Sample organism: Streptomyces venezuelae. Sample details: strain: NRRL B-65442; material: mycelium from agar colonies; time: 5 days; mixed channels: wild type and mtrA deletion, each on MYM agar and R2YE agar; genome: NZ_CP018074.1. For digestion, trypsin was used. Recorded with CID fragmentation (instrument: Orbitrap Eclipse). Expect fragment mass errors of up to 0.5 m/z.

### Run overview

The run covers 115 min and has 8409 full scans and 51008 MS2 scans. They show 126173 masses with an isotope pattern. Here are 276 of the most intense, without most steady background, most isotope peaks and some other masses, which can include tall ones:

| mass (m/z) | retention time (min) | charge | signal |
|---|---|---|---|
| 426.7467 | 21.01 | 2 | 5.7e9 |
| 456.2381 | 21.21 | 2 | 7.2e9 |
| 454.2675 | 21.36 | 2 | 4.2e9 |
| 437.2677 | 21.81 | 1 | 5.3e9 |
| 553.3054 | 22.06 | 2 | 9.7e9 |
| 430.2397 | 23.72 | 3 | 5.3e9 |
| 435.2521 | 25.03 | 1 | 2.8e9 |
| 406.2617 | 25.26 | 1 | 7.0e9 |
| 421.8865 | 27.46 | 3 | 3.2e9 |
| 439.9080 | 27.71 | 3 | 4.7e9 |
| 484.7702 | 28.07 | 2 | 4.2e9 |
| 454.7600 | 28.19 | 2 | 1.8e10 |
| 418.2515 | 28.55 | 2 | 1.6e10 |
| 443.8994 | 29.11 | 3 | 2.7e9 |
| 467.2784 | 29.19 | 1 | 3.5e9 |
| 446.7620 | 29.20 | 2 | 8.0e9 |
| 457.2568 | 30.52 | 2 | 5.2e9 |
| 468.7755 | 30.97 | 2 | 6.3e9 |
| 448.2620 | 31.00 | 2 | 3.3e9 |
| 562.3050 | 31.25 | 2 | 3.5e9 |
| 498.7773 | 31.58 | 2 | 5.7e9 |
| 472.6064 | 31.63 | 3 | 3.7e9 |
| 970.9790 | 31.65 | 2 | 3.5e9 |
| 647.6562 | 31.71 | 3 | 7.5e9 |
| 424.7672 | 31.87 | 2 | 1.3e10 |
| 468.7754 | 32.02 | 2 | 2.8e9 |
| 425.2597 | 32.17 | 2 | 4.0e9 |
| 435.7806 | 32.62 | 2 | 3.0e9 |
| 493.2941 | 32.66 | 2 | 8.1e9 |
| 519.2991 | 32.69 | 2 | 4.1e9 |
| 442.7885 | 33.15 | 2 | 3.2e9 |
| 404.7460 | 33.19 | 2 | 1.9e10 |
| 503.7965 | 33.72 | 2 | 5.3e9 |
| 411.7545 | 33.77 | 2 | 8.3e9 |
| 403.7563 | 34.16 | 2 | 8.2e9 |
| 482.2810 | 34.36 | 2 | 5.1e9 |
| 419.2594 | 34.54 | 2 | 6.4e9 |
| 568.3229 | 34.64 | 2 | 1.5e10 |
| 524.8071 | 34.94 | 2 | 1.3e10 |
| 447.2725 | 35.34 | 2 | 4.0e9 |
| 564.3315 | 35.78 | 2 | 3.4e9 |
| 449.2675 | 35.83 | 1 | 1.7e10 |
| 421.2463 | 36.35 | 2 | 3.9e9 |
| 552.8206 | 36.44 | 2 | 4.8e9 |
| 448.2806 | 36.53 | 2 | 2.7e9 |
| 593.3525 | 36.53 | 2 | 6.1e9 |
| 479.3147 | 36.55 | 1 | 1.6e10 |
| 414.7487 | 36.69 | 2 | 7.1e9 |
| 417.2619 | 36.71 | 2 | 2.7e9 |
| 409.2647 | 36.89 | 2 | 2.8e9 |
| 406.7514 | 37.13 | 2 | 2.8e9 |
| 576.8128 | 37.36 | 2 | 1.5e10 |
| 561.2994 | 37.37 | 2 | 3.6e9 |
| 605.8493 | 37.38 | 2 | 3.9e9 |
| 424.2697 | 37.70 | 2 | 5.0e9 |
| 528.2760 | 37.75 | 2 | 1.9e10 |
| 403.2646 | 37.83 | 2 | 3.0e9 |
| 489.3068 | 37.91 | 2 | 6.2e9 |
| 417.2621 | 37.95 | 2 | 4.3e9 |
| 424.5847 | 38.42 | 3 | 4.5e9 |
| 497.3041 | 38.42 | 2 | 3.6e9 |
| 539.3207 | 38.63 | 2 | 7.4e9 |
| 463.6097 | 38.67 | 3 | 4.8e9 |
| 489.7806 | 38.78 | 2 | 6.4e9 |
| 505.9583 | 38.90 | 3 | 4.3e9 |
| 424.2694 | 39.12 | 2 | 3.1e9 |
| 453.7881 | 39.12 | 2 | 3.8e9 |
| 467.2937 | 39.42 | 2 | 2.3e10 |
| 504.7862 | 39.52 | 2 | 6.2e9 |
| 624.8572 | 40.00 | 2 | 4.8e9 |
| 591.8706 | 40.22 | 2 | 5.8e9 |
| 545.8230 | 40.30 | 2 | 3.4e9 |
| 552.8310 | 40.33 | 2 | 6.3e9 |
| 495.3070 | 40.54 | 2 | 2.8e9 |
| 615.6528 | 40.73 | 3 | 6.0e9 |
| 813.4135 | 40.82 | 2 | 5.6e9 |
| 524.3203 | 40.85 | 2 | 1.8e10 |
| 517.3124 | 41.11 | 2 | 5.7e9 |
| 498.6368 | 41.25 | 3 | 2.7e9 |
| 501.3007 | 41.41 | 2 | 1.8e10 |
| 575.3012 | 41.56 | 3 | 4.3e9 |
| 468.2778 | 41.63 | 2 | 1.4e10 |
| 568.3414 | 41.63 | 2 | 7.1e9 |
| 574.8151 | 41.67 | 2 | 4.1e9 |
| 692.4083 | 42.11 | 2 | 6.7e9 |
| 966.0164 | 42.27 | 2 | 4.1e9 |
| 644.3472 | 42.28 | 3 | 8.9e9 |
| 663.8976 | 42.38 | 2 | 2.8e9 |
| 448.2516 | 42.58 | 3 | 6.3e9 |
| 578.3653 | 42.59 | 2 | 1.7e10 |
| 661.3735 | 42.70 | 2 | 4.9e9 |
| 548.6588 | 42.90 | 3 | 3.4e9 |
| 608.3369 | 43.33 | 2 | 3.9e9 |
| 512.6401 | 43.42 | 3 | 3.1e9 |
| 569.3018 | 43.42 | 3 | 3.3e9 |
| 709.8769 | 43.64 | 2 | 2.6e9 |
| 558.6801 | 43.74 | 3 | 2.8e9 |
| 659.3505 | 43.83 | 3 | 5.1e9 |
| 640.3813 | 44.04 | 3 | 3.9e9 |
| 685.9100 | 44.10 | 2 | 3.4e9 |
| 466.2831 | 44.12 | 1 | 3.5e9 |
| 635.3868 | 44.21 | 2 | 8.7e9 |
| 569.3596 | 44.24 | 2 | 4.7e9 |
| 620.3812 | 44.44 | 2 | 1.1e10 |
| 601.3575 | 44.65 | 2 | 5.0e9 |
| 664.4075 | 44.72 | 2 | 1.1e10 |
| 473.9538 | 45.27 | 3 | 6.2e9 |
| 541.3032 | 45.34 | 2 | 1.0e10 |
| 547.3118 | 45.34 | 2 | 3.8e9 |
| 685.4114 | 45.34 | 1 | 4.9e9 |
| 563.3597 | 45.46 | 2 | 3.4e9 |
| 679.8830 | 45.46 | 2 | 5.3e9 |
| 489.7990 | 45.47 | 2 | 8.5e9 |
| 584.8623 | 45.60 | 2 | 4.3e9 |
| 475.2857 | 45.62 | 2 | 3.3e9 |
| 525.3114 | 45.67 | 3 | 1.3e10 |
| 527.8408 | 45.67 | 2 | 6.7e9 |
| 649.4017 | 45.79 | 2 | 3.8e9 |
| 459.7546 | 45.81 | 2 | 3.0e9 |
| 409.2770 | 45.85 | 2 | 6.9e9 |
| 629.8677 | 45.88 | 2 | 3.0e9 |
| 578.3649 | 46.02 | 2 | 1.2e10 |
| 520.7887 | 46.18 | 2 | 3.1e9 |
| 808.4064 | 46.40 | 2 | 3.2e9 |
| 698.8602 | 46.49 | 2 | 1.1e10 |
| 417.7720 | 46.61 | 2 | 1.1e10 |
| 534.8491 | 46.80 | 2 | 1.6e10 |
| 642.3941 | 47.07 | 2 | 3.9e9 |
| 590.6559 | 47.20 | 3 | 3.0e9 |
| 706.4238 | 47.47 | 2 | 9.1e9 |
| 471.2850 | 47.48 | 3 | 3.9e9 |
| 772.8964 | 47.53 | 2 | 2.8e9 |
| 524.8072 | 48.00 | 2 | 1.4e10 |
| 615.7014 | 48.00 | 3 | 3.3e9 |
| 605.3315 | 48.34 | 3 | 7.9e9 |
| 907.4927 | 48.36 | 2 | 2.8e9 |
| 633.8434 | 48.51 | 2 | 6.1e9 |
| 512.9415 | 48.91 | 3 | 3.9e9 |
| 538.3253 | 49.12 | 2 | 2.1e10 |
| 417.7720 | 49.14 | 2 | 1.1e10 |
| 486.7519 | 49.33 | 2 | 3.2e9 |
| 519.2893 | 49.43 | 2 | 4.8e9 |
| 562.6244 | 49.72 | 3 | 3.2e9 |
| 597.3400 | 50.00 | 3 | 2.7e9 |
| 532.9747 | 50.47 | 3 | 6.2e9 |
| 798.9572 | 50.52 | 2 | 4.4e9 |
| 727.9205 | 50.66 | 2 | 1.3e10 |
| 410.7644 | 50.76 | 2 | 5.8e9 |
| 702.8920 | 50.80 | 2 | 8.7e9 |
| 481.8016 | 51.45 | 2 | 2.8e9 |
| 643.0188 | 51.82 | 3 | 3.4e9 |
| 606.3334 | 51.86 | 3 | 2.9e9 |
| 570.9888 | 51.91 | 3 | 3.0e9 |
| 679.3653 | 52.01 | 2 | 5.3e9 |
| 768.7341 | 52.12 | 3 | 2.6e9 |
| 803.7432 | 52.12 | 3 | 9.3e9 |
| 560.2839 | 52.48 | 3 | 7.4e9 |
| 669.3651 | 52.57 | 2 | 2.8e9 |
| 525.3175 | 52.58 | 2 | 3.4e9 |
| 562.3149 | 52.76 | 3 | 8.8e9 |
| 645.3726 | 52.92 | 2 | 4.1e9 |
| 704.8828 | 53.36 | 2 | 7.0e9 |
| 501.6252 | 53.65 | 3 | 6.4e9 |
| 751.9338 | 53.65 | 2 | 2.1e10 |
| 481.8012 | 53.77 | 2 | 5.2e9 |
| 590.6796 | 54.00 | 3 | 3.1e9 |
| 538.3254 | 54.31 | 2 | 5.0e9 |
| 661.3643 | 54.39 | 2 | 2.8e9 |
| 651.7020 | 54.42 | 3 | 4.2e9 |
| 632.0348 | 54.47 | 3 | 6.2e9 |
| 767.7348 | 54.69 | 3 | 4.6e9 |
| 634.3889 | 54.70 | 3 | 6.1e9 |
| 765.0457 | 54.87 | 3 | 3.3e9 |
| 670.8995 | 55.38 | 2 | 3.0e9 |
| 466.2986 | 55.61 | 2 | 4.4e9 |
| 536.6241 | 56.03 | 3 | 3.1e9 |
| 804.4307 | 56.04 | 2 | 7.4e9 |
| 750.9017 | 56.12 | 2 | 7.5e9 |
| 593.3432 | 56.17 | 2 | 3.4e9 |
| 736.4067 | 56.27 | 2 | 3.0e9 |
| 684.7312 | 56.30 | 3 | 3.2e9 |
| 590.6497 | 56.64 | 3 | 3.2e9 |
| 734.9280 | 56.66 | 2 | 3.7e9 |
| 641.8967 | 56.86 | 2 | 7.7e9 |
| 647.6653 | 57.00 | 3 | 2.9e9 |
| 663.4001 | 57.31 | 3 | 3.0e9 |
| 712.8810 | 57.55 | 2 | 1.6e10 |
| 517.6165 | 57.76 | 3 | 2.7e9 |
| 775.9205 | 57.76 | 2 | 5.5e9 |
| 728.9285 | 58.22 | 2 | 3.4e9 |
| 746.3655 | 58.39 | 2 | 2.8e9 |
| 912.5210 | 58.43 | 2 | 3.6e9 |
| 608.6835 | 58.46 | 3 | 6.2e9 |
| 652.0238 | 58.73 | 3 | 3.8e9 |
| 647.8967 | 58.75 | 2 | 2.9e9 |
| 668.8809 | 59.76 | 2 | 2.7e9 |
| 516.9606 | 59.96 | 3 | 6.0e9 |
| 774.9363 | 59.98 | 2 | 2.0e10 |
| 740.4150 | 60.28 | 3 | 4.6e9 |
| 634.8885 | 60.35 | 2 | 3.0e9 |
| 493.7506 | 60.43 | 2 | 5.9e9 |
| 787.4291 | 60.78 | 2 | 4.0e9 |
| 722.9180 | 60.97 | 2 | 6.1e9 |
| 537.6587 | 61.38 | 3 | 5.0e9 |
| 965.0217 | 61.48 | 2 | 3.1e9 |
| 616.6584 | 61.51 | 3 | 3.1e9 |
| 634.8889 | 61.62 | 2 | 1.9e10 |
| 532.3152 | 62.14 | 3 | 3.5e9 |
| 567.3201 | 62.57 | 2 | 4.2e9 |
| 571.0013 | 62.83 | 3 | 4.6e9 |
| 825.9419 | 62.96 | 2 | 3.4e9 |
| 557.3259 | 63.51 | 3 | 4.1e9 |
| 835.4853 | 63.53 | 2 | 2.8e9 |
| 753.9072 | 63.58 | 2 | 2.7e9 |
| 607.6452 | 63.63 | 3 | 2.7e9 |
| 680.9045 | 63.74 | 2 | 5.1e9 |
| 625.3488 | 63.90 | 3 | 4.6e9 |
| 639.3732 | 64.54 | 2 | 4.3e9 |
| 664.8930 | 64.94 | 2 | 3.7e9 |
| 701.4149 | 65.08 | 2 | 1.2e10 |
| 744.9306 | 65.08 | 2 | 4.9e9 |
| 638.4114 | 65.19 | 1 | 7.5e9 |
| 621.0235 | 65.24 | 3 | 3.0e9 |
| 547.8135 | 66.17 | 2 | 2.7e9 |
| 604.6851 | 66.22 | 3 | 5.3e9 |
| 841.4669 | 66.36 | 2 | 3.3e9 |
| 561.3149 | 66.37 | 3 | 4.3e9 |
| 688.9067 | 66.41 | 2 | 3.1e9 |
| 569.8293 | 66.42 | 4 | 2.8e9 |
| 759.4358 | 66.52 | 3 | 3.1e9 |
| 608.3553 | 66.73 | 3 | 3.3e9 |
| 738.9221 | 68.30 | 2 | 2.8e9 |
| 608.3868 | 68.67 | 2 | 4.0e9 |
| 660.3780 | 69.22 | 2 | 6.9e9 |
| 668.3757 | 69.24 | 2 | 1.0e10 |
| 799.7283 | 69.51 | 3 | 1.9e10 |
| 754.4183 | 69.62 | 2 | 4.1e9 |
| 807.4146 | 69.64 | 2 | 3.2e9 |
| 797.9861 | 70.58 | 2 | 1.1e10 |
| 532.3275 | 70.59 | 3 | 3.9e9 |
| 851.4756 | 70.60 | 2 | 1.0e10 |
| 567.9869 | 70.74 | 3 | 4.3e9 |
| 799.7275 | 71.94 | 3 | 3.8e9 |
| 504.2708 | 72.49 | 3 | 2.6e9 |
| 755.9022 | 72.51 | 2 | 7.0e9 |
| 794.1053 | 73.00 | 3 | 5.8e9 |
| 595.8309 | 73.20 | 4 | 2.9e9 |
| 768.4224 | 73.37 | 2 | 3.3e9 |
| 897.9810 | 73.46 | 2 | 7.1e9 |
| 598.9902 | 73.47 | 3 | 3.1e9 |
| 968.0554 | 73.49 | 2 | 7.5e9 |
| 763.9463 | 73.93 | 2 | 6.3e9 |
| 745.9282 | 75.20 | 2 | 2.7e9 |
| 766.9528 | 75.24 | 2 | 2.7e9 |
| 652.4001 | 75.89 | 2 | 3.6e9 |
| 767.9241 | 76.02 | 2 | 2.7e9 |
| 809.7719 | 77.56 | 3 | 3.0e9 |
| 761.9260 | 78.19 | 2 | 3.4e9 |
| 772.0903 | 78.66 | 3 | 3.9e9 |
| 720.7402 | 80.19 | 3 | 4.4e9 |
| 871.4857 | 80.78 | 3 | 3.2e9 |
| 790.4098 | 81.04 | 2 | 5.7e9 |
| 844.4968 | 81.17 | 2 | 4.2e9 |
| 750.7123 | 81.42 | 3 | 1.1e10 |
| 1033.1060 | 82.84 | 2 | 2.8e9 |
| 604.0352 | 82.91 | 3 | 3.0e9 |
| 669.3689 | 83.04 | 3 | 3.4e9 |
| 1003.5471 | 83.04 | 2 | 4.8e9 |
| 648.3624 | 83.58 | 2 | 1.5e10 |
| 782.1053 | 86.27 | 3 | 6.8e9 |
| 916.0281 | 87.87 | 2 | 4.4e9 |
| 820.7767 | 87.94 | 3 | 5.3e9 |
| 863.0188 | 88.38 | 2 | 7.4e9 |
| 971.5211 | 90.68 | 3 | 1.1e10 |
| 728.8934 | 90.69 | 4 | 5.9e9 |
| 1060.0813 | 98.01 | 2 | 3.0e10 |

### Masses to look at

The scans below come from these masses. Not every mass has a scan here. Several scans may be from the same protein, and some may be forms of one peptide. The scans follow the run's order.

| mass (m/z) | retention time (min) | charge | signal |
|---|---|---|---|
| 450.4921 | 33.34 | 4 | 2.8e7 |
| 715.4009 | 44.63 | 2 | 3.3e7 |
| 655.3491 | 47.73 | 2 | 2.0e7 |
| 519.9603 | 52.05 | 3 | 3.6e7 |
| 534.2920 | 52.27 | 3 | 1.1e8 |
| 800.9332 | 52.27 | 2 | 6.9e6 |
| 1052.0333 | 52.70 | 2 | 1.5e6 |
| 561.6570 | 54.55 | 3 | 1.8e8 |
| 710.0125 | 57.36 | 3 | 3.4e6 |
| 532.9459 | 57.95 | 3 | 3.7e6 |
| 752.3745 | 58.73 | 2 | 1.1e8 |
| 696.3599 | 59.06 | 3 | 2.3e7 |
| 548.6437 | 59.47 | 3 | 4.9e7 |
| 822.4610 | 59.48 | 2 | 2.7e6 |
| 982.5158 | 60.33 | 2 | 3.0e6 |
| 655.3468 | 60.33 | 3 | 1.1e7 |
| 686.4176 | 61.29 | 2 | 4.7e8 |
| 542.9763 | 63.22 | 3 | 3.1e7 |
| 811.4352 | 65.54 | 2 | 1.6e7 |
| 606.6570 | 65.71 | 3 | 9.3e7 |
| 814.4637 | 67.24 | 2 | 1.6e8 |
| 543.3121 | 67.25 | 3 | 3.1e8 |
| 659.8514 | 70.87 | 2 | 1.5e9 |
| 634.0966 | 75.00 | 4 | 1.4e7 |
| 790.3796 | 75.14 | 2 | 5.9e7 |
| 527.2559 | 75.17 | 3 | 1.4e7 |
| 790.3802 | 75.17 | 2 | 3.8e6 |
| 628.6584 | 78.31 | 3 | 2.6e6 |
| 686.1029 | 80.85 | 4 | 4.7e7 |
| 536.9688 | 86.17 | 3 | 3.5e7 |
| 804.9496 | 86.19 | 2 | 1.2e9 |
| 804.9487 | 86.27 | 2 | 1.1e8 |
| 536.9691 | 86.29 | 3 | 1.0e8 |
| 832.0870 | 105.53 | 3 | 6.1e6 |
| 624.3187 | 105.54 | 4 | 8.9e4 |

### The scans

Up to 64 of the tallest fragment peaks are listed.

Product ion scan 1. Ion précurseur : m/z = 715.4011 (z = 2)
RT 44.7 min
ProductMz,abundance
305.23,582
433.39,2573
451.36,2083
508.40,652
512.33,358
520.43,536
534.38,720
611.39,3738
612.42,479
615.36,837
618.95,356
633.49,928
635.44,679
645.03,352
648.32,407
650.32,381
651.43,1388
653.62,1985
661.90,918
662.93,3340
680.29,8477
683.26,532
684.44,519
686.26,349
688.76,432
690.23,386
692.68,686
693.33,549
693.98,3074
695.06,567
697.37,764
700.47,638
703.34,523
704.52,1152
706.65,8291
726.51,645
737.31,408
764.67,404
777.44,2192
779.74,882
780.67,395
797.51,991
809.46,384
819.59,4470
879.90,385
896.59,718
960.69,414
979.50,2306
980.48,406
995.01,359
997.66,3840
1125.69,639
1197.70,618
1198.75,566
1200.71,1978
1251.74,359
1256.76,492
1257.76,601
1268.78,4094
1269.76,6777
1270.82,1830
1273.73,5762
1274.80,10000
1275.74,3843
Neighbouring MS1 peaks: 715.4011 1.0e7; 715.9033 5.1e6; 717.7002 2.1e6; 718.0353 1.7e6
Match: [TMTpro]-QSLADC[Carbamidomethyl]K[TMTpro]
Estimated confidence: near certain, 99%
Source protein: L,D-TPase catalytic domain-containing protein (DEJ46_14730, A0A5P2AVI5)
Annotation: 433.39 b1; 451.36 y1; 520.43 b2; 611.39 y2; 612.42 y2 M+1; 615.36 b3-H2O; 633.49 b3; 704.52 b4; 706.65 parent-H2O++; 726.51 y3; 797.51 y4; 819.59 b5; 979.50 b6; 980.48 b6 M+1; 997.66 y6

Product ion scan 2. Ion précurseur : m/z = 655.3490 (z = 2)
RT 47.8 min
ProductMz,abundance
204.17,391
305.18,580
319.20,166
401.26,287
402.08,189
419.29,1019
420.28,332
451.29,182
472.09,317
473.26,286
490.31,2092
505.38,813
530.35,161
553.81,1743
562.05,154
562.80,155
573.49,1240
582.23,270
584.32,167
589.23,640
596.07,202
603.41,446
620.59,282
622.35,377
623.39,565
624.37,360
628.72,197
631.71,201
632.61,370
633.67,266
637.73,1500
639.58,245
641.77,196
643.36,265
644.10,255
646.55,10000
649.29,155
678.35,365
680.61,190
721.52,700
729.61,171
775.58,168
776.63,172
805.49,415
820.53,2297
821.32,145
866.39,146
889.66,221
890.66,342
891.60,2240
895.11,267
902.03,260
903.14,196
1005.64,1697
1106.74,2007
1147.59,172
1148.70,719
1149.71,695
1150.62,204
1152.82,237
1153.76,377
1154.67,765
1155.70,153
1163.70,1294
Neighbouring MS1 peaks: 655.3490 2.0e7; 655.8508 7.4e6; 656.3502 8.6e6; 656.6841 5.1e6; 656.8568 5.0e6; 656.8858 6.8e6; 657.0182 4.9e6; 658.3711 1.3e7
Match: [TMTpro]-SIDTVANTGQ
Estimated confidence: near certain, 99%
Source protein: AAA ATPase forming ring-shaped complexes (arc, A0A5P2DX61)
Annotation: 204.17 y2; 305.18 y3; 401.26 y4-H2O; 419.29 y4; 420.28 y4 M+1; 490.31 y5; 505.38 b2; 603.41 b3-NH3; 646.55 parent-H2O++; 721.52 b4; 805.49 y8; 820.53 b5; 891.60 b6; 1005.64 b7; 1106.74 b8; 1163.70 b9

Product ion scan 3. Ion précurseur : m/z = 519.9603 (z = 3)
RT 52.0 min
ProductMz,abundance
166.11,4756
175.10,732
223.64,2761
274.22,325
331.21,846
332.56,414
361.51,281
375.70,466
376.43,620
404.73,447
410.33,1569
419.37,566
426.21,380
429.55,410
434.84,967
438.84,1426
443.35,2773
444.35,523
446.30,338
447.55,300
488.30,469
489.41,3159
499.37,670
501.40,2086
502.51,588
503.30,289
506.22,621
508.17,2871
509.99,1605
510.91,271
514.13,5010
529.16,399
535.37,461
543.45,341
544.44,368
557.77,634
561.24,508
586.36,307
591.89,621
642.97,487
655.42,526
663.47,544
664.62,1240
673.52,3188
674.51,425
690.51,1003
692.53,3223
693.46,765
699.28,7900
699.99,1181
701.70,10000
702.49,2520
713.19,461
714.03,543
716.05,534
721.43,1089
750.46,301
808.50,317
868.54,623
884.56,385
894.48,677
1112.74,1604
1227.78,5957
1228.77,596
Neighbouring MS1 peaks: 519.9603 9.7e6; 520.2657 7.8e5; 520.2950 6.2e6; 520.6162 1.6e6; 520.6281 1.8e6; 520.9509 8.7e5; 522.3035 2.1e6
Match: [TMTpro]-ALPSPNLDDRR
Estimated confidence: near certain, 99%
Source protein: Putative baseplate assembly protein (DEJ50_30080, A0A5P2D9N3)
Annotation: 166.11 y2++; 175.10 y1; 223.64 y3++; 331.21 y2; 376.43 b1; 446.30 y3; 489.41 b2; 499.37 b7++; 514.13 parent-H2O+++; 535.37 y9++; 561.24 y4; 586.36 b3; 591.89 y10++; 655.42 b4-H2O; 673.52 b4; 692.53 b10++; 868.54 y7-NH3; 884.56 b6; 1112.74 b8; 1227.78 b9; 1228.77 b9 M+1

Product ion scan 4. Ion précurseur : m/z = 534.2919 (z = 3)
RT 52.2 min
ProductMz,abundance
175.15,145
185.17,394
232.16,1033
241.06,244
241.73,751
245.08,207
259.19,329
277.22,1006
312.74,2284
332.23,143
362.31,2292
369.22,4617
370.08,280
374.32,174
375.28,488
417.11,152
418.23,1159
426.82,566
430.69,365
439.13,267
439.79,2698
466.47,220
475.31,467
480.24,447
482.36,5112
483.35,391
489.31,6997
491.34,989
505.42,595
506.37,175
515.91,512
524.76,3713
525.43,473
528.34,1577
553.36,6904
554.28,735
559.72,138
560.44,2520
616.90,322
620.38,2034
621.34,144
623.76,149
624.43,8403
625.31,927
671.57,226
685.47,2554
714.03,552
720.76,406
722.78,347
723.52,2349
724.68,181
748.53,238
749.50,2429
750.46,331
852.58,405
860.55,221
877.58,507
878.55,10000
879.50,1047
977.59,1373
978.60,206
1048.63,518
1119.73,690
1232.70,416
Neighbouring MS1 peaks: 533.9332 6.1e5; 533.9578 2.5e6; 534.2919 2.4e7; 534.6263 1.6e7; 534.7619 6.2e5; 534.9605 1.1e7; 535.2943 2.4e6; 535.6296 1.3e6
Match: [TMTpro]-LSDEEVAAIHGR
Estimated confidence: near certain, 99%
Source protein: Uncharacterized protein (DEJ46_32630, A0A5P2B377)
Annotation: 175.15 y1; 185.17 y3++; 232.16 y2; 241.73 y4++; 277.22 y5++; 312.74 y6++; 362.31 y7++; 369.22 y3; 370.08 y3 M+1; 426.82 y8++; 439.79 b5++; 482.36 y4; 483.35 y4 M+1; 489.31 b6++; 491.34 y9++; 505.42 b2; 506.37 b2 M+1; 515.91 b7-H2O++; 524.76 b7++; 528.34 parent-H2O+++; 553.36 y5; 554.28 y5 M+1; 560.44 b8++; 616.90 b9++; 620.38 b3; 621.34 b3 M+1; 624.43 y6; 625.31 y6 M+1; 685.47 b10++; 714.03 b11++; 723.52 y7; 724.68 y7 M+1; 749.50 b4; 750.46 b4 M+1; 852.58 y8; 860.55 b5-H2O; 878.55 b5; 879.50 b5 M+1; 977.59 b6; 978.60 b6 M+1; 1048.63 b7; 1119.73 b8; 1232.70 b9

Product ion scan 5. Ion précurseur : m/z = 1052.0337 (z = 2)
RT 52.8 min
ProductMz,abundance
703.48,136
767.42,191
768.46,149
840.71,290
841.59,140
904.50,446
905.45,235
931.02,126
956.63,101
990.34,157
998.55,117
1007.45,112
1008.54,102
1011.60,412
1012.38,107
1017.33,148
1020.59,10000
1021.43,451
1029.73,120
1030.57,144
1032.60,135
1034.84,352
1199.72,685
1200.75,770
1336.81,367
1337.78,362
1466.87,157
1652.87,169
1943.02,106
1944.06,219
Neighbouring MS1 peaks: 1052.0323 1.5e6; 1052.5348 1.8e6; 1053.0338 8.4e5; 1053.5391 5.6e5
Match: [TMTpro]-M[Oxidation]WEHPATQENVATLR
Estimated confidence: toss-up, 60%
Alternatives: other - toss-up, 40%
Source protein: Coenzyme A biosynthesis bifunctional protein CoaBC (coaBC, A0A5P2CDU0), if the peptide is right
Annotation: 904.50 b4; 905.45 b4 M+1; 1199.72 y11; 1336.81 y12; 1337.78 y12 M+1

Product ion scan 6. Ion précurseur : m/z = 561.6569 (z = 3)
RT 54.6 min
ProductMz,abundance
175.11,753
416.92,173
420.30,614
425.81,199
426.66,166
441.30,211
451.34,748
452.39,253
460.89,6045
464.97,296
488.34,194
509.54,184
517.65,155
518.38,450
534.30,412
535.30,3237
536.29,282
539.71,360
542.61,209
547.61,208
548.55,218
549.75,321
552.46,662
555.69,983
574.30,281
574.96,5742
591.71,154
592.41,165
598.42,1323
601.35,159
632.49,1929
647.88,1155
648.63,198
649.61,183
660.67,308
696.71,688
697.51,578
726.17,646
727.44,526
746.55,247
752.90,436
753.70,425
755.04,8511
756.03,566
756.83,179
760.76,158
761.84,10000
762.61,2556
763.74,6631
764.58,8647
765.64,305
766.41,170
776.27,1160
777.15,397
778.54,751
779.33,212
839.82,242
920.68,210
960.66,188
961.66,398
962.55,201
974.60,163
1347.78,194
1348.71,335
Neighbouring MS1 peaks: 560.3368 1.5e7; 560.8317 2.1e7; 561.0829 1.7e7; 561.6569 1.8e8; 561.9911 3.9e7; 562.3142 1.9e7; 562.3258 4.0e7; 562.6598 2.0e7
Match: [TMTpro]-DDLDK[TMTpro]VVDR
Estimated confidence: near certain, 99%
Source protein: NAD kinase (nadK, A0A5P2DFZ6)
Annotation: 175.11 y1; 420.30 b1; 460.89 y5++; 488.34 y4; 518.38 y6++; 535.30 b2; 536.29 b2 M+1; 555.69 parent-H2O+++; 574.96 y7++; 598.42 b5++; 632.49 y8++; 647.88 b6++; 755.04 b8++; 920.68 y5

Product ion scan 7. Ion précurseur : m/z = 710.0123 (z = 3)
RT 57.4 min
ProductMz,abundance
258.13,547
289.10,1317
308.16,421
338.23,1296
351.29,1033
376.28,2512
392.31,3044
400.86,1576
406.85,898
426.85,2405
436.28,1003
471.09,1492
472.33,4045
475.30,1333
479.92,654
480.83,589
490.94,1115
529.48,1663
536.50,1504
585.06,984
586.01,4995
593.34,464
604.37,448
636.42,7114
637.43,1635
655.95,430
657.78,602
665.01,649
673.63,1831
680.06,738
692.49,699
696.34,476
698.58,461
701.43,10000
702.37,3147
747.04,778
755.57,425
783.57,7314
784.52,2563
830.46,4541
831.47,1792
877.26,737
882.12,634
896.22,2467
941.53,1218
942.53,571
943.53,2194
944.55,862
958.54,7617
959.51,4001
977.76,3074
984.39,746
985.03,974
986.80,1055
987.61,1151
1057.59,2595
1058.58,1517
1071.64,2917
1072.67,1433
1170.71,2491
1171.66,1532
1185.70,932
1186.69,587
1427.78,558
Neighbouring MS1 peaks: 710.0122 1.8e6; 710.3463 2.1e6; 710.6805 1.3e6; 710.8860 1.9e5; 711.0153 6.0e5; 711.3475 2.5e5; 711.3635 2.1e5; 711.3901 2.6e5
Match: [TMTpro]-APYFC[Carbamidomethyl]QVQEPEHYR
Estimated confidence: near certain, 99%
Source protein: Acyltransferase (DEJ46_07725, A0A5P2ARW7)
Annotation: 338.23 y2; 351.29 y5++; 376.28 b1; 392.31 b4++; 472.33 b5++; 475.30 y3; 479.92 y7++; 529.48 y8++; 536.50 b6++; 585.06 y13+++ or y9-NH3++; 586.01 b7++; 593.34 y9++; 604.37 y4; 636.42 b3; 637.43 b3 M+1; 673.63 y10++; 701.43 y5; 702.37 y5 M+1; 747.04 y11++; 755.57 a4; 783.57 b4; 784.52 b4 M+1; 830.46 y6; 831.47 y6 M+1; 877.26 y13++; 896.22 b12++; 941.53 y7-NH3; 942.53 y7-NH3 M+1; 943.53 b5; 944.55 b5 M+1; 958.54 y7; 959.51 y7 M+1; 977.76 b13++; 1057.59 y8; 1058.58 y8 M+1; 1071.64 b6; 1072.67 b6 M+1; 1170.71 b7; 1171.66 b7 M+1; 1185.70 y9; 1186.69 y9 M+1; 1427.78 b9

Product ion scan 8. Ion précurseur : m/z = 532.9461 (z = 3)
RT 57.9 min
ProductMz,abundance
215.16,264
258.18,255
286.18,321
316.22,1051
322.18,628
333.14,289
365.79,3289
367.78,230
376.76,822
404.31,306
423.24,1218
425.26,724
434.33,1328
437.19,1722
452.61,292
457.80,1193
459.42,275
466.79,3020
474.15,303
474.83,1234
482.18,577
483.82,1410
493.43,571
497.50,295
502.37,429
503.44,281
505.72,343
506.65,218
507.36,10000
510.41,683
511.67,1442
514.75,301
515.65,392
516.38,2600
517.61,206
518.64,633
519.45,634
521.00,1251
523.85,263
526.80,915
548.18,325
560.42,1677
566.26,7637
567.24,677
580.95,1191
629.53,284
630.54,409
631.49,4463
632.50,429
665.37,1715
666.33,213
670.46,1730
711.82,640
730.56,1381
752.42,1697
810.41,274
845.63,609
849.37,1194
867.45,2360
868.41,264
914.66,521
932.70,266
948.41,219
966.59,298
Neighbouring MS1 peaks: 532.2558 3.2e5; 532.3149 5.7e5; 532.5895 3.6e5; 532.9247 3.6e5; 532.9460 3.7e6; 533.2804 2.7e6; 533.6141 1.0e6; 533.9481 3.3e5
Match: [TMTpro]-VGVAVDSIDDM[Oxidation]R
Estimated confidence: toss-up, 50%
Alternatives: [TMTpro]-VGVAVDSLDDM[Oxidation]R - toss-up, 50%
Source protein: Methylmalonyl-CoA mutase (DEJ48_14815, A0A5P2BWZ1)
Annotation for the leading candidate: 322.18 y2; 365.79 b5++; 376.76 y6++; 404.31 b1; 423.24 b6++; 434.33 y7++; 437.19 y3; 457.80 b7-H2O++; 466.79 b7++; 474.83 y8-H2O++; 483.82 y8++; 519.45 y9++; 560.42 b3; 580.95 b9++; 631.49 b4; 632.50 b4 M+1; 665.37 y5; 666.33 y5 M+1; 730.56 b5; 752.42 y6; 845.63 b6; 849.37 y7-H2O; 867.45 y7; 868.41 y7 M+1; 932.70 b7; 966.59 y8

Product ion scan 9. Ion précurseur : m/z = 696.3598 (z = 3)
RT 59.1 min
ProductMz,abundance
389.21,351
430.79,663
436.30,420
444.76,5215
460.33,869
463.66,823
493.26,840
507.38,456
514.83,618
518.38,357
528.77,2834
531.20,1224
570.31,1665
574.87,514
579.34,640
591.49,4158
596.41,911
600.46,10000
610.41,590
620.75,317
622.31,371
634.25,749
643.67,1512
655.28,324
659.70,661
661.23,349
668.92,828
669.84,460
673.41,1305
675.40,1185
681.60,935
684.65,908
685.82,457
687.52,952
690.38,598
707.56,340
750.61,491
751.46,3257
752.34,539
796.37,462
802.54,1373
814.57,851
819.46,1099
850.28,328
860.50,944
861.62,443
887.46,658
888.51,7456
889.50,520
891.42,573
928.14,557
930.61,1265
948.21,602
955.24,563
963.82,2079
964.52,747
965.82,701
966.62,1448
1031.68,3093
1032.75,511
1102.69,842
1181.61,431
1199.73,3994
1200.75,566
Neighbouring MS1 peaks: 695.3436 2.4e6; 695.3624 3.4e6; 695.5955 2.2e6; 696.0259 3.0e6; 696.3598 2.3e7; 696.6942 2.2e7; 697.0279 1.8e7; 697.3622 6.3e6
Match: [TMTpro]-MWEHPATQENVATLR
Estimated confidence: near certain, 99%
Source protein: Coenzyme A biosynthesis bifunctional protein CoaBC (coaBC, A0A5P2CDU0)
Annotation: 436.30 b1; 444.76 b4++; 460.33 y4; 493.26 b5++; 528.77 b6++; 570.31 b7-H2O++; 579.34 b7++; 591.49 y11-H2O++; 600.46 y11++; 643.67 b8++; 668.92 y12++; 673.41 y6; 751.46 b3; 752.34 b3 M+1; 802.54 y7; 814.57 b11++; 860.50 a4; 888.51 b4; 889.50 b4 M+1; 930.61 y8; 1031.68 y9; 1032.75 y9 M+1; 1102.69 y10; 1199.73 y11; 1200.75 y11 M+1

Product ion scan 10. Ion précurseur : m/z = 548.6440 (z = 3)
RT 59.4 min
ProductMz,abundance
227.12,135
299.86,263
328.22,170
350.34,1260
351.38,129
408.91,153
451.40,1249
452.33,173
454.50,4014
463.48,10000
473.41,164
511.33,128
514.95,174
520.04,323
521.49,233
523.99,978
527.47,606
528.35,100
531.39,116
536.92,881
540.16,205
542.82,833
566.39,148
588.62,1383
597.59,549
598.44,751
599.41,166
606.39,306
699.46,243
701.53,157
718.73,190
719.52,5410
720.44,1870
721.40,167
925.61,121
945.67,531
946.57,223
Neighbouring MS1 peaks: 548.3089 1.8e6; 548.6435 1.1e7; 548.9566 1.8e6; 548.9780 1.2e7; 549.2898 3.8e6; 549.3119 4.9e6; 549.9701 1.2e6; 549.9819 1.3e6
Match: [TMTpro]-DVSLPETM[Oxidation]K[TMTpro]
Estimated confidence: near certain, 99%
Source protein: Band 7 domain-containing protein (DEJ46_10800, A0A5P2ATE4)
Annotation: 299.86 y2++; 350.34 y3++; 451.40 y1; 452.33 y1 M+1; 454.50 y5-H2O++; 463.48 y5++; 520.04 y6++; 523.99 b7++; 542.82 parent-H2O+++; 588.62 b8-H2O++; 597.59 b8++; 598.44 y2; 599.41 y2 M+1; 606.39 b3; 699.46 y3; 719.52 b4; 720.44 b4 M+1; 925.61 y5; 945.67 b6; 946.57 b6 M+1

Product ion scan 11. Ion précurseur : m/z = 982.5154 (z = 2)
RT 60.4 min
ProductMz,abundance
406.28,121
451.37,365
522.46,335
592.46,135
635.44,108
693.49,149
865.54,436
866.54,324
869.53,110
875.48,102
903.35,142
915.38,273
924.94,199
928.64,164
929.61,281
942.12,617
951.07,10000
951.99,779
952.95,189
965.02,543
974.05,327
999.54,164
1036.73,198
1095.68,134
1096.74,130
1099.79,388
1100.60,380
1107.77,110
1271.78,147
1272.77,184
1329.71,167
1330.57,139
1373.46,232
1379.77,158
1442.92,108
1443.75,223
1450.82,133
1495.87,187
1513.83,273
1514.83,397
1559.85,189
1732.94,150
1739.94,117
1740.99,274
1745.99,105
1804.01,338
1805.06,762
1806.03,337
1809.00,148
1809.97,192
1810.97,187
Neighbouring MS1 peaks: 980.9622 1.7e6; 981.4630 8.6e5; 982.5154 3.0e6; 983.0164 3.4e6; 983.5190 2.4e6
Match: [TMTpro]-TWTGDTESM[Oxidation]IAK[TMTpro]
Estimated confidence: very likely, 85%
Alternatives: other - long shot, 15%
Source protein: Acyltransferase (DEJ46_07725, A0A5P2ARW7)
Annotation: 451.37 y1; 522.46 y2; 592.46 b2; 693.49 b3; 865.54 b5; 1099.79 y7; 1329.71 b9; 1330.57 b9 M+1; 1513.83 b11

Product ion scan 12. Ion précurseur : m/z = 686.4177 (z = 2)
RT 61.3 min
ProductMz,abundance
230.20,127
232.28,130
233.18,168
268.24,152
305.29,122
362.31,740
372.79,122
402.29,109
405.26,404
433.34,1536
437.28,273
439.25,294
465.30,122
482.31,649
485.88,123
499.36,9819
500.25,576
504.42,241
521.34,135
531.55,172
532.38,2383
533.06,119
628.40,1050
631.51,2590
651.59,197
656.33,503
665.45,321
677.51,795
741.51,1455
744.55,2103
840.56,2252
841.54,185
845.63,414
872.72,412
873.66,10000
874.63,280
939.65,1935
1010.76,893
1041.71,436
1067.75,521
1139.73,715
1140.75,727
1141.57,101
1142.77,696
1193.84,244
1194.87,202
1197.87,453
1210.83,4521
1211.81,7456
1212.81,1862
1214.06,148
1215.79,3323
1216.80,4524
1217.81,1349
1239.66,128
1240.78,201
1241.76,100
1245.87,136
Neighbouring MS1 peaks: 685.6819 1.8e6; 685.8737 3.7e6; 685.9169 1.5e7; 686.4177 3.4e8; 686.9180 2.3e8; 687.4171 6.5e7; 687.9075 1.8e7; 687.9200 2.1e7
Match: [TMTpro]-GALVVEPAVGR
Estimated confidence: likely, 70%
Alternatives: [TMTpro]-GAVLVEPAVGR - long shot, 30%
Source protein: Coenzyme A biosynthesis bifunctional protein CoaBC (coaBC, A0A5P2CDU0), if the peptide is right
Annotation for the leading candidate: 362.31 b1; 402.29 y4; 433.34 b2; 482.31 y5-NH3; 499.36 y5; 500.25 y5 M+1; 628.40 y6; 677.51 parent-H2O++; 744.55 b5; 845.63 a6; 873.66 b6; 874.63 b6 M+1; 939.65 y9; 1010.76 y10; 1041.71 b8; 1140.75 b9; 1141.57 b9 M+1; 1197.87 b10

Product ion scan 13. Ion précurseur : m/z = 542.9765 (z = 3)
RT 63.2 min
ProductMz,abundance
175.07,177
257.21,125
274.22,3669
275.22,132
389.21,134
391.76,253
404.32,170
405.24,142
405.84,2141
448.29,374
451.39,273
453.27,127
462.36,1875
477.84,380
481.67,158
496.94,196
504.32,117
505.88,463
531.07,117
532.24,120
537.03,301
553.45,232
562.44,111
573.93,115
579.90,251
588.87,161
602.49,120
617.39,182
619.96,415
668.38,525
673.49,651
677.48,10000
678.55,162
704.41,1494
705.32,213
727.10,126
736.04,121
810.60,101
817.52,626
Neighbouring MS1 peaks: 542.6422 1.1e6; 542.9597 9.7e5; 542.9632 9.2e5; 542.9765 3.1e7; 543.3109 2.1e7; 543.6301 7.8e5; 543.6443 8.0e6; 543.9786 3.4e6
Match: [TMTpro]-VPTAHISLDDVR
Estimated confidence: near certain, 99%
Source protein: Uncharacterized protein (DEJ46_32630, A0A5P2B377)
Annotation: 274.22 y2; 405.84 b5++; 462.36 b6++; 477.84 y8++; 505.88 b7++; 537.03 parent-H2O+++; 553.45 b8-H2O++; 619.96 b9++; 668.38 b10-H2O++; 673.49 b4; 677.48 b10++; 704.41 y6; 705.32 y6 M+1; 817.52 y7

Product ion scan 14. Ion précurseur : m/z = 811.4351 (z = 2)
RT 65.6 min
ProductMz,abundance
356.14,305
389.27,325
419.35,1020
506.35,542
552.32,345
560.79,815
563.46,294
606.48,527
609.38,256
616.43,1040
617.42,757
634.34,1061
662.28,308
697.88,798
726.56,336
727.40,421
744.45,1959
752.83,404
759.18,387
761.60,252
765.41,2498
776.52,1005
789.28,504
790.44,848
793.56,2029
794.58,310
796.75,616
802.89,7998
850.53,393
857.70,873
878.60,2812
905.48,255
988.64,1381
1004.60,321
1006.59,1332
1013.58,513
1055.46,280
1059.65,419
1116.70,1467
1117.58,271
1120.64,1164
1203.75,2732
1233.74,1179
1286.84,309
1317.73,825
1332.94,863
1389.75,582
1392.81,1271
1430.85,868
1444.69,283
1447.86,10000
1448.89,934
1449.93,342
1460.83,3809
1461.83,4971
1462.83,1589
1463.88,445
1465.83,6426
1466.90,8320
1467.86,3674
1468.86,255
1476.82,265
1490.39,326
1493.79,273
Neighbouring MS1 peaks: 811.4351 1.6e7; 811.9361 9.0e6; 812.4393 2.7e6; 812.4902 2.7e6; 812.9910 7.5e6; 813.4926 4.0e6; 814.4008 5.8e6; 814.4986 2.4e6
Match: [TMTpro]-NSGAMIQNIVDR
Estimated confidence: near certain, 99%
Source protein: AAA ATPase forming ring-shaped complexes (arc, A0A5P2DX61)
Annotation: 389.27 y3; 419.35 b1; 506.35 b2; 563.46 b3; 606.48 a4; 616.43 y5 or b4-H2O; 634.34 b4; 726.56 y6-H2O; 727.40 y6-NH3; 744.45 y6; 765.41 b5; 802.89 parent-H2O++; 850.53 a6; 857.70 y7; 878.60 b6; 988.64 y8; 1006.59 b7; 1059.65 y9; 1116.70 y10; 1117.58 y10 M+1; 1120.64 b8; 1203.75 y11; 1233.74 b9; 1332.94 b10; 1430.85 b11-NH3; 1447.86 b11; 1448.89 b11 M+1

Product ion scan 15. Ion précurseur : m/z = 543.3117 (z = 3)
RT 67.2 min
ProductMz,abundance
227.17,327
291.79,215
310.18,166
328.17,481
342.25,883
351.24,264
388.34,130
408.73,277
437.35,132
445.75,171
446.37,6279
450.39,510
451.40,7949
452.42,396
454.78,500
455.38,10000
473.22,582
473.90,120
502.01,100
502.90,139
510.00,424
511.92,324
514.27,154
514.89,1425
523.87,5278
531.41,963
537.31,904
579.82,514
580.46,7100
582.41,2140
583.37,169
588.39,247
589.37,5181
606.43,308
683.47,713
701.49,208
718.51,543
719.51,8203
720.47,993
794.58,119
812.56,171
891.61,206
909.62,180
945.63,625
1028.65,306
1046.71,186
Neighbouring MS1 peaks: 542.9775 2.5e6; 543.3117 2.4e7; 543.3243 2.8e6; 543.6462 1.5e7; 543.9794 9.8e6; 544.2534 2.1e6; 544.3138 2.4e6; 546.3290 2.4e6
Compared with scan 10, this peptide measures about 16.00 Da lighter. Shared peaks include that scan's b3, b4, b6, b7++ and y1. Shifted by that mass, divided by the ion's charge: scan 10's b8++ to 589.37, y2 to 582.41, y2++ to 291.79, y3 to 683.47, y3++ to 342.25.
Match: [TMTpro]-DVSLPETMK[TMTpro]
Estimated confidence: near certain, 99%
Source protein: Band 7 domain-containing protein (DEJ46_10800, A0A5P2ATE4)
Annotation: 291.79 y2++; 342.25 y3++; 351.24 b4-H2O++; 408.73 b5++; 446.37 y5-H2O++; 451.40 y1; 452.42 y1 M+1; 455.38 y5++; 511.92 y6++; 514.89 b7-H2O++; 523.87 b7++; 537.31 parent-H2O+++; 580.46 b8-H2O++; 582.41 y2; 583.37 y2 M+1; 588.39 b3-H2O; 589.37 b8++; 606.43 b3; 683.47 y3; 701.49 b4-H2O; 719.51 b4; 720.47 b4 M+1; 812.56 y4; 891.61 y5-H2O; 909.62 y5; 945.63 b6; 1028.65 b7-H2O; 1046.71 b7

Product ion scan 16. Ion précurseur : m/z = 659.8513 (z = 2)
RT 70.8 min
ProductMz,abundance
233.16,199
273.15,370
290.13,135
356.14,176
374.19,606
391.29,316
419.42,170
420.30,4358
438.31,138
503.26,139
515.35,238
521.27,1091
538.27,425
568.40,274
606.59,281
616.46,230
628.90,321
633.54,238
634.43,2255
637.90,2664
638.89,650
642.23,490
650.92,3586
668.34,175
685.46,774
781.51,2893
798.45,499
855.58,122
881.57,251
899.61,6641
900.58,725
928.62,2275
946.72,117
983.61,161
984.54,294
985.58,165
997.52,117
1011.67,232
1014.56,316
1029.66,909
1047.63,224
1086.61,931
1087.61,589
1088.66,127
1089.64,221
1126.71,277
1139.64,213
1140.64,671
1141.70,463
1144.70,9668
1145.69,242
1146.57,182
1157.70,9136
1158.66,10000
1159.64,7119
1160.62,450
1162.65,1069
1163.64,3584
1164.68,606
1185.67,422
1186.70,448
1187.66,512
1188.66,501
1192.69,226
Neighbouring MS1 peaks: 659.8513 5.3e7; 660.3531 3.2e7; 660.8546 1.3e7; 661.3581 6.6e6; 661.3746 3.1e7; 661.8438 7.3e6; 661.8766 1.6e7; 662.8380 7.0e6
Match: [TMTpro]-DTIFFTDR
Estimated confidence: near certain, 98%
Source protein: PH domain-containing protein (DEJ46_19150, A0A5P2ARS0)
Annotation: 273.15 y2-NH3; 374.19 y3-NH3; 391.29 y3; 420.30 b1; 521.27 b2 or y4-NH3; 538.27 y4; 606.59 a3; 616.46 b3-H2O; 634.43 b3; 650.92 parent-H2O++; 685.46 y5; 781.51 b4; 798.45 y6; 881.57 y7-H2O; 899.61 y7; 928.62 b5; 1011.67 b6-H2O; 1029.66 b6; 1126.71 b7-H2O; 1144.70 b7; 1145.69 b7 M+1

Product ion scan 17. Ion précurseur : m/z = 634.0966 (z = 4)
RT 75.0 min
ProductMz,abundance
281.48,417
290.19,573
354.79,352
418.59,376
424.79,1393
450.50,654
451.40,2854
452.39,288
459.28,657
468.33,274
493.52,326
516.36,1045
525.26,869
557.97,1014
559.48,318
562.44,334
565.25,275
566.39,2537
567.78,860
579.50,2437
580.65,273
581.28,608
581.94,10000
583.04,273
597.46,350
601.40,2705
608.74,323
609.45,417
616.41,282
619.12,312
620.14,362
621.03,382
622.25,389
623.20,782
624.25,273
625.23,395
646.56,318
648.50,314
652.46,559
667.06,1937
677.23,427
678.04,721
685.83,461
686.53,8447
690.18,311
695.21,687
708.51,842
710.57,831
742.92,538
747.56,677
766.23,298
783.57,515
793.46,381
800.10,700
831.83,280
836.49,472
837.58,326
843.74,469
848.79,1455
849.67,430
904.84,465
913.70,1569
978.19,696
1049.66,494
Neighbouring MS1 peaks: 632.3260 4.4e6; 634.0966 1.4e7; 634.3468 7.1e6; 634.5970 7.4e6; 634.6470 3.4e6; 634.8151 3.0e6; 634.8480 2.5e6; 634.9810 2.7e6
Match: unidentified

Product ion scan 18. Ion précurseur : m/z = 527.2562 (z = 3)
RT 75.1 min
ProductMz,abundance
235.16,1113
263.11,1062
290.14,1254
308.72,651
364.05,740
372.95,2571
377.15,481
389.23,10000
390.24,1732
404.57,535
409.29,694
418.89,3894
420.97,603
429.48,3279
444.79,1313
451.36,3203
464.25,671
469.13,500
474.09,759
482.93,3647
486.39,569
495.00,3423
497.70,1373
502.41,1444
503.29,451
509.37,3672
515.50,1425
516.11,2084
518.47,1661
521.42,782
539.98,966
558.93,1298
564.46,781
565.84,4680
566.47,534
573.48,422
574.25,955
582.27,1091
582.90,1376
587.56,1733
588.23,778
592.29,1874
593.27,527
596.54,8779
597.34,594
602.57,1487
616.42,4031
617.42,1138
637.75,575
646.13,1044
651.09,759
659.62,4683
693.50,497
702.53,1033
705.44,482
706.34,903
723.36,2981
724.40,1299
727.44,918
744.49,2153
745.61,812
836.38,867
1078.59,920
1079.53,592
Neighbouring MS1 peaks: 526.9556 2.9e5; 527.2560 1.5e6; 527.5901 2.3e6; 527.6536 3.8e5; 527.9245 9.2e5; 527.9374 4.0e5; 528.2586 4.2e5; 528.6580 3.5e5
Relative to scan 14, this peptide measures about 42.11 Da lighter. Recurring here: that scan's y3 and y6. Shifted by that mass: scan 14's b1 to 377.15 (b3 here), b2 to 464.25 (b4 here), b4 to 592.29 (b6 here), b5 to 723.36 (b7 here), b6 to 836.38 (b8 here).
Match: DFNSGAMIQNIVDR
Estimated confidence: near certain, 99%
Source protein: AAA ATPase forming ring-shaped complexes (arc, A0A5P2DX61)
Annotation: 235.16 a2; 263.11 b2; 290.14 y2; 308.72 y5++; 372.95 y6++; 377.15 b3; 389.23 y3; 390.24 y3 M+1; 418.89 b8++; 429.48 y7++; 464.25 b4; 482.93 b9++; 495.00 y8++; 502.41 y4; 539.98 b10++; 558.93 y10++; 574.25 b6-H2O; 587.56 b11-H2O++; 592.29 b6; 593.27 b6 M+1; 596.54 b11++; 602.57 y11++; 616.42 y5; 617.42 y5 M+1; 646.13 b12++; 659.62 y12++; 706.34 b7-NH3; 723.36 b7; 724.40 b7 M+1; 727.44 y6-NH3; 744.49 y6; 745.61 y6 M+1; 836.38 b8; 1078.59 b10; 1079.53 b10 M+1

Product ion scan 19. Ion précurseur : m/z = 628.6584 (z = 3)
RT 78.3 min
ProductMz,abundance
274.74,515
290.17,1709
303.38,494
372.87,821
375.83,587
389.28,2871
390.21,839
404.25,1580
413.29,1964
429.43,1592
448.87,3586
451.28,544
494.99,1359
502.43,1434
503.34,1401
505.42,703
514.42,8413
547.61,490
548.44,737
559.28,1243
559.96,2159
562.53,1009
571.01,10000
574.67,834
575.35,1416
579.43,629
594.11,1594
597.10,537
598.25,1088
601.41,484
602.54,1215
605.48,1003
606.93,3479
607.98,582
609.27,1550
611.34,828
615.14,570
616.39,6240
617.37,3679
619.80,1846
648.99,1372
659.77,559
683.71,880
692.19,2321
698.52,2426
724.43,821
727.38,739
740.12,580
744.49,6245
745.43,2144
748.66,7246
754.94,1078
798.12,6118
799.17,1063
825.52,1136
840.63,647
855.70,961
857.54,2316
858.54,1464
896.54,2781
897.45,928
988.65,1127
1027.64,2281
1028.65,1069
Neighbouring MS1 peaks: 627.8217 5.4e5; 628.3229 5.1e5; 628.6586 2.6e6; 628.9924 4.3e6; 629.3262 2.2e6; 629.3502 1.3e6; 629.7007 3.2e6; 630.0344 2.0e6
Compared with scan 18, the neutral mass is about 304.21 Da heavier. Recurring here: that scan's y3, y4, y5, y6, y6++, y7++, y8++ and y11++. Moved by the same mass, divided by the ion's charge: that scan's b6 to 896.54, b7 to 1027.64, b8++ to 571.01, b10++ to 692.19, b11++ to 748.66.
Match: [TMTpro]-DFNSGAMIQNIVDR
Estimated confidence: near certain, 99%
Source protein: AAA ATPase forming ring-shaped complexes (arc, A0A5P2DX61)
Annotation: 290.17 y2; 372.87 y6++; 389.28 y3; 390.21 y3 M+1; 429.43 y7++; 448.87 b6++; 494.99 y8++; 502.43 y4; 505.42 b7-H2O++; 514.42 b7++; 571.01 b8++; 602.54 y11++; 616.39 y5; 692.19 b10++; 727.38 y6-NH3; 744.49 y6; 745.43 y6 M+1; 748.66 b11++; 798.12 b12++; 825.52 b5; 855.70 b13++; 857.54 y7; 858.54 y7 M+1; 896.54 b6; 897.45 b6 M+1; 988.65 y8; 1027.64 b7; 1028.65 b7 M+1

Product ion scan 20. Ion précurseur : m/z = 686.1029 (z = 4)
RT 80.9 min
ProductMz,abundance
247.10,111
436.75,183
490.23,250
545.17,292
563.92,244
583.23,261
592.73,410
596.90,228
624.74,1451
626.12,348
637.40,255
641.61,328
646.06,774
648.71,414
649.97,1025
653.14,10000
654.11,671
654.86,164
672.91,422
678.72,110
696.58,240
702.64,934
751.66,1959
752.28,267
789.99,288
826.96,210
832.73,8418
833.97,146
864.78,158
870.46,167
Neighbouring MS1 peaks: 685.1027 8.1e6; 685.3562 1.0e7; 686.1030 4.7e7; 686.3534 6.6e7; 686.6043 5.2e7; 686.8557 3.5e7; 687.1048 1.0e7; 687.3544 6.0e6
Match: unassigned

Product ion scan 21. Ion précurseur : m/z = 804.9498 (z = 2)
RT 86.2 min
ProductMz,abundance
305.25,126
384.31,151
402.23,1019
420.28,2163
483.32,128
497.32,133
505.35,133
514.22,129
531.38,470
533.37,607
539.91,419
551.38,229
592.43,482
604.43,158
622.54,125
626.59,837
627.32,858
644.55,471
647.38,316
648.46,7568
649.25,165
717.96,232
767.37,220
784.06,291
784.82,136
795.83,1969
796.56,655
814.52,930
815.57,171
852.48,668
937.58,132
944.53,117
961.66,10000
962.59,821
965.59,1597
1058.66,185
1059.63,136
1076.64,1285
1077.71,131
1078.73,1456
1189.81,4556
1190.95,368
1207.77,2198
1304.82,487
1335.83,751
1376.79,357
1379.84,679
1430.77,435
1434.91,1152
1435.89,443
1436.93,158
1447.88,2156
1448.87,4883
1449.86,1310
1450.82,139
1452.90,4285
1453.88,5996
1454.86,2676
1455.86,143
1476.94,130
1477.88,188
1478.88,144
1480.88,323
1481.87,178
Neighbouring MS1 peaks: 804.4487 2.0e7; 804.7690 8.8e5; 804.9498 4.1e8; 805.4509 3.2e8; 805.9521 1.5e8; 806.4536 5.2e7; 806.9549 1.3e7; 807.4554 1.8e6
Match: [TMTpro]-DLDFGLIEQVR
Estimated confidence: near certain, 99%
Source protein: Acyltransferase (DEJ46_07725, A0A5P2ARW7)
Annotation: 402.23 y3; 420.28 b1; 531.38 y4; 533.37 b2; 644.55 y5; 648.46 b3; 795.83 parent-H2O++; 814.52 y7; 815.57 y7 M+1; 852.48 b5; 961.66 y8; 962.59 y8 M+1; 965.59 b6; 1076.64 y9; 1077.71 y9 M+1; 1078.73 b7; 1189.81 y10; 1190.95 y10 M+1; 1207.77 b8; 1335.83 b9; 1434.91 b10; 1435.89 b10 M+1

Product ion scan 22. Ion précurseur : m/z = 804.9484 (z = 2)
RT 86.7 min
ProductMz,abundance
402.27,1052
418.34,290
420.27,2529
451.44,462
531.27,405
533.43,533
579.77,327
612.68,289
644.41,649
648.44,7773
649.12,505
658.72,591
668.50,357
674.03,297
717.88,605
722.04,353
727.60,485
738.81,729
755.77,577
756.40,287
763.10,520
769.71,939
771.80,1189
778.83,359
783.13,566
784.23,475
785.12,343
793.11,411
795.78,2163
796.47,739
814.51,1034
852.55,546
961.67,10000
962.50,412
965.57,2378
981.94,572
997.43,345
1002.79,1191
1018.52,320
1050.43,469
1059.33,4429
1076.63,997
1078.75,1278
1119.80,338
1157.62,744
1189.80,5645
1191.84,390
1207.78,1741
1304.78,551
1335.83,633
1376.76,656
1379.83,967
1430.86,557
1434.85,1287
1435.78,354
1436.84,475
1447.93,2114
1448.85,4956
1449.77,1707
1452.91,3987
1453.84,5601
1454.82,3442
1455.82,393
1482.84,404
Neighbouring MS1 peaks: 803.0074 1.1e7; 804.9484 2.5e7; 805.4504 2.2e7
The same precursor as scan 21. The peaks in common include that scan's b10, y3, y4, y5, y7, y8, y9 and y10.
Match: [TMTpro]-DLDFGLIEQVR
Estimated confidence: near certain, 99%
Source protein: Acyltransferase (DEJ46_07725, A0A5P2ARW7)
Annotation: 402.27 y3; 420.27 b1; 531.27 y4; 533.43 b2; 644.41 y5; 648.44 b3; 795.78 parent-H2O++; 814.51 y7; 852.55 b5; 961.67 y8; 962.50 y8 M+1; 965.57 b6; 1076.63 y9; 1078.75 b7; 1189.80 y10; 1207.78 b8; 1335.83 b9; 1434.85 b10; 1435.78 b10 M+1

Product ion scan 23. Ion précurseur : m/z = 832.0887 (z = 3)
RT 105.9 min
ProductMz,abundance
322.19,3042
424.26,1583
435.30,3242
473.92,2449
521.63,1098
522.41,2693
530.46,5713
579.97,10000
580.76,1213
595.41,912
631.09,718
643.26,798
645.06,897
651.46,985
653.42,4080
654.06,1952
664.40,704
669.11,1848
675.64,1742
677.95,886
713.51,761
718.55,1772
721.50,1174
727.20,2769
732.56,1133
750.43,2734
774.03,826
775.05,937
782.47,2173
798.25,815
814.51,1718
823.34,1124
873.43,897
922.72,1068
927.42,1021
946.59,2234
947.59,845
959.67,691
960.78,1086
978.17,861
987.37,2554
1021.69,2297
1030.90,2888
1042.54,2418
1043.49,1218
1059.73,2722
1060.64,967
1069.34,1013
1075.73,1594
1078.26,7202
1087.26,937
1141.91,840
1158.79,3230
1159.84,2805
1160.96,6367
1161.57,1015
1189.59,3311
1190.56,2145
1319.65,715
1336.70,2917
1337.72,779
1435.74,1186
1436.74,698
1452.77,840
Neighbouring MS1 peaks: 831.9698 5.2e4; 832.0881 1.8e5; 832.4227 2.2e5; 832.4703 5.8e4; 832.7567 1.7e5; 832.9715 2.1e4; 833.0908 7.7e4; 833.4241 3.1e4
Match: [TMTpro]-ASEGTPVIVFFDEM[Oxidation]ESLFR
Estimated confidence: near certain, 99%
Source protein: AAA ATPase forming ring-shaped complexes (arc, A0A5P2DX61)
Annotation: 322.19 y2; 435.30 y3; 522.41 y4; 530.46 b8++; 579.97 b9++; 595.41 y9++; 651.46 y5; 653.42 b10++; 669.11 y10++; 718.55 y11++; 727.20 b11++; 750.43 b5; 775.05 y12++; 873.43 y14++; 922.72 b14++; 927.42 y7; 946.59 b7; 947.59 b7 M+1; 978.17 b15-H2O++; 987.37 b15++; 1021.69 b16-H2O++; 1030.90 b16++; 1042.54 y8; 1043.49 y8 M+1; 1059.73 b8; 1060.64 b8 M+1; 1078.26 b17-H2O++; 1087.26 b17++; 1158.79 b9; 1159.84 b9 M+1; 1160.96 b18++; 1189.59 y9; 1190.56 y9 M+1; 1319.65 y10-NH3; 1336.70 y10; 1337.72 y10 M+1; 1435.74 y11; 1436.74 y11 M+1; 1452.77 b11

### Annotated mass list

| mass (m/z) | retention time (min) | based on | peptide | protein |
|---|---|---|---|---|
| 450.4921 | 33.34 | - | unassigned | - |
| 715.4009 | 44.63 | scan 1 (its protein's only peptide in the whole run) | [TMTpro]-QSLADC[Carbamidomethyl]K[TMTpro] | L,D-TPase catalytic domain-containing protein (A0A5P2AVI5) (rests on one peptide) |
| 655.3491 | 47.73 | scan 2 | [TMTpro]-SIDTVANTGQ | arc |
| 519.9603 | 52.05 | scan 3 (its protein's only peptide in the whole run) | [TMTpro]-ALPSPNLDDRR | Putative baseplate assembly protein (A0A5P2D9N3) (rests on one peptide) |
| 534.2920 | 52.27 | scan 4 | [TMTpro]-LSDEEVAAIHGR | Uncharacterized protein (A0A5P2B377) |
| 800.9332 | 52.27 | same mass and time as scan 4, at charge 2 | [TMTpro]-LSDEEVAAIHGR | Uncharacterized protein (A0A5P2B377) |
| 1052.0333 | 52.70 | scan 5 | [TMTpro]-M[Oxidation]WEHPATQENVATLR (uncertain) | coaBC, if the peptide is right |
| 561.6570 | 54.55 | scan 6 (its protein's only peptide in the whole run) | [TMTpro]-DDLDK[TMTpro]VVDR | nadK (rests on one peptide) |
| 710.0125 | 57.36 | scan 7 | [TMTpro]-APYFC[Carbamidomethyl]QVQEPEHYR | Acyltransferase (A0A5P2ARW7) |
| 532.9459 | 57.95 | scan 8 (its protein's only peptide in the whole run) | [TMTpro]-VGVAVDSIDDM[Oxidation]R (I or L uncertain) | Methylmalonyl-CoA mutase (A0A5P2BWZ1) (rests on one peptide) |
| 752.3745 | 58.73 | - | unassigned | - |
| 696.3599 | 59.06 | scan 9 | [TMTpro]-MWEHPATQENVATLR | coaBC |
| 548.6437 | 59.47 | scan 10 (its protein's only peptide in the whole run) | [TMTpro]-DVSLPETM[Oxidation]K[TMTpro] | Band 7 domain-containing protein (A0A5P2ATE4) (rests on one peptide) |
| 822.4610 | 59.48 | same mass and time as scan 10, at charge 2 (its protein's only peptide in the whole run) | [TMTpro]-DVSLPETM[Oxidation]K[TMTpro] | Band 7 domain-containing protein (A0A5P2ATE4) (rests on one peptide) |
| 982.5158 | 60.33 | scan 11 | [TMTpro]-TWTGDTESM[Oxidation]IAK[TMTpro] | Acyltransferase (A0A5P2ARW7) |
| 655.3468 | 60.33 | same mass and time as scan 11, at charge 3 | [TMTpro]-TWTGDTESM[Oxidation]IAK[TMTpro] | Acyltransferase (A0A5P2ARW7) |
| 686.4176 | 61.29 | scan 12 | [TMTpro]-GALVVEPAVGR (uncertain) | coaBC, if the peptide is right |
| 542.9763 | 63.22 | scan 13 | [TMTpro]-VPTAHISLDDVR | Uncharacterized protein (A0A5P2B377) |
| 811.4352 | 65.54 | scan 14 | [TMTpro]-NSGAMIQNIVDR | arc |
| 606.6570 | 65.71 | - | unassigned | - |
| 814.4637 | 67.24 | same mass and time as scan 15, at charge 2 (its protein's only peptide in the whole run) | [TMTpro]-DVSLPETMK[TMTpro] | Band 7 domain-containing protein (A0A5P2ATE4) (rests on one peptide) |
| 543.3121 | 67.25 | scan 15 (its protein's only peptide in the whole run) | [TMTpro]-DVSLPETMK[TMTpro] | Band 7 domain-containing protein (A0A5P2ATE4) (rests on one peptide) |
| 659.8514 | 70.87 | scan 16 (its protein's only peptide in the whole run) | [TMTpro]-DTIFFTDR | PH domain-containing protein (A0A5P2ARS0) (rests on one peptide) |
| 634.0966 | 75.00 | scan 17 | unassigned | - |
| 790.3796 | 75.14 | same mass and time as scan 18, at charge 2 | DFNSGAMIQNIVDR | arc |
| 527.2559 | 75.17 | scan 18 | DFNSGAMIQNIVDR | arc |
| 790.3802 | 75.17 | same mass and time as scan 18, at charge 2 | DFNSGAMIQNIVDR | arc |
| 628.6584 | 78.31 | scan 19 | [TMTpro]-DFNSGAMIQNIVDR | arc |
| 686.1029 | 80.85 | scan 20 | unassigned | - |
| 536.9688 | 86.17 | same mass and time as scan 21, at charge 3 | [TMTpro]-DLDFGLIEQVR | Acyltransferase (A0A5P2ARW7) |
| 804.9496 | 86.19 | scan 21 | [TMTpro]-DLDFGLIEQVR | Acyltransferase (A0A5P2ARW7) |
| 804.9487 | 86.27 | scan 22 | [TMTpro]-DLDFGLIEQVR | Acyltransferase (A0A5P2ARW7) |
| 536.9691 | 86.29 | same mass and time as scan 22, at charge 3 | [TMTpro]-DLDFGLIEQVR | Acyltransferase (A0A5P2ARW7) |
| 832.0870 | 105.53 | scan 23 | [TMTpro]-ASEGTPVIVFFDEM[Oxidation]ESLFR | arc |
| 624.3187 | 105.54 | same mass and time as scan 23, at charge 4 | [TMTpro]-ASEGTPVIVFFDEM[Oxidation]ESLFR | arc |

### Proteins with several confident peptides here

- Scans 2, 14, 18, 19 and 23: 4 peptides of AAA ATPase forming ring-shaped complexes (arc, A0A5P2DX61). These scans cover residues 338-356, 490-503 and 577-586 of its 588 residues.
- Scans 4 and 13: 2 peptides of Uncharacterized protein (DEJ46_32630, A0A5P2B377). These scans cover residues 117-128 and 222-233 of its 273 residues.
- Scans 7, 11, 21 and 22: 3 peptides of Acyltransferase (DEJ46_07725, A0A5P2ARW7). These scans cover residues 13-24, 48-61 and 250-260 of its 280 residues.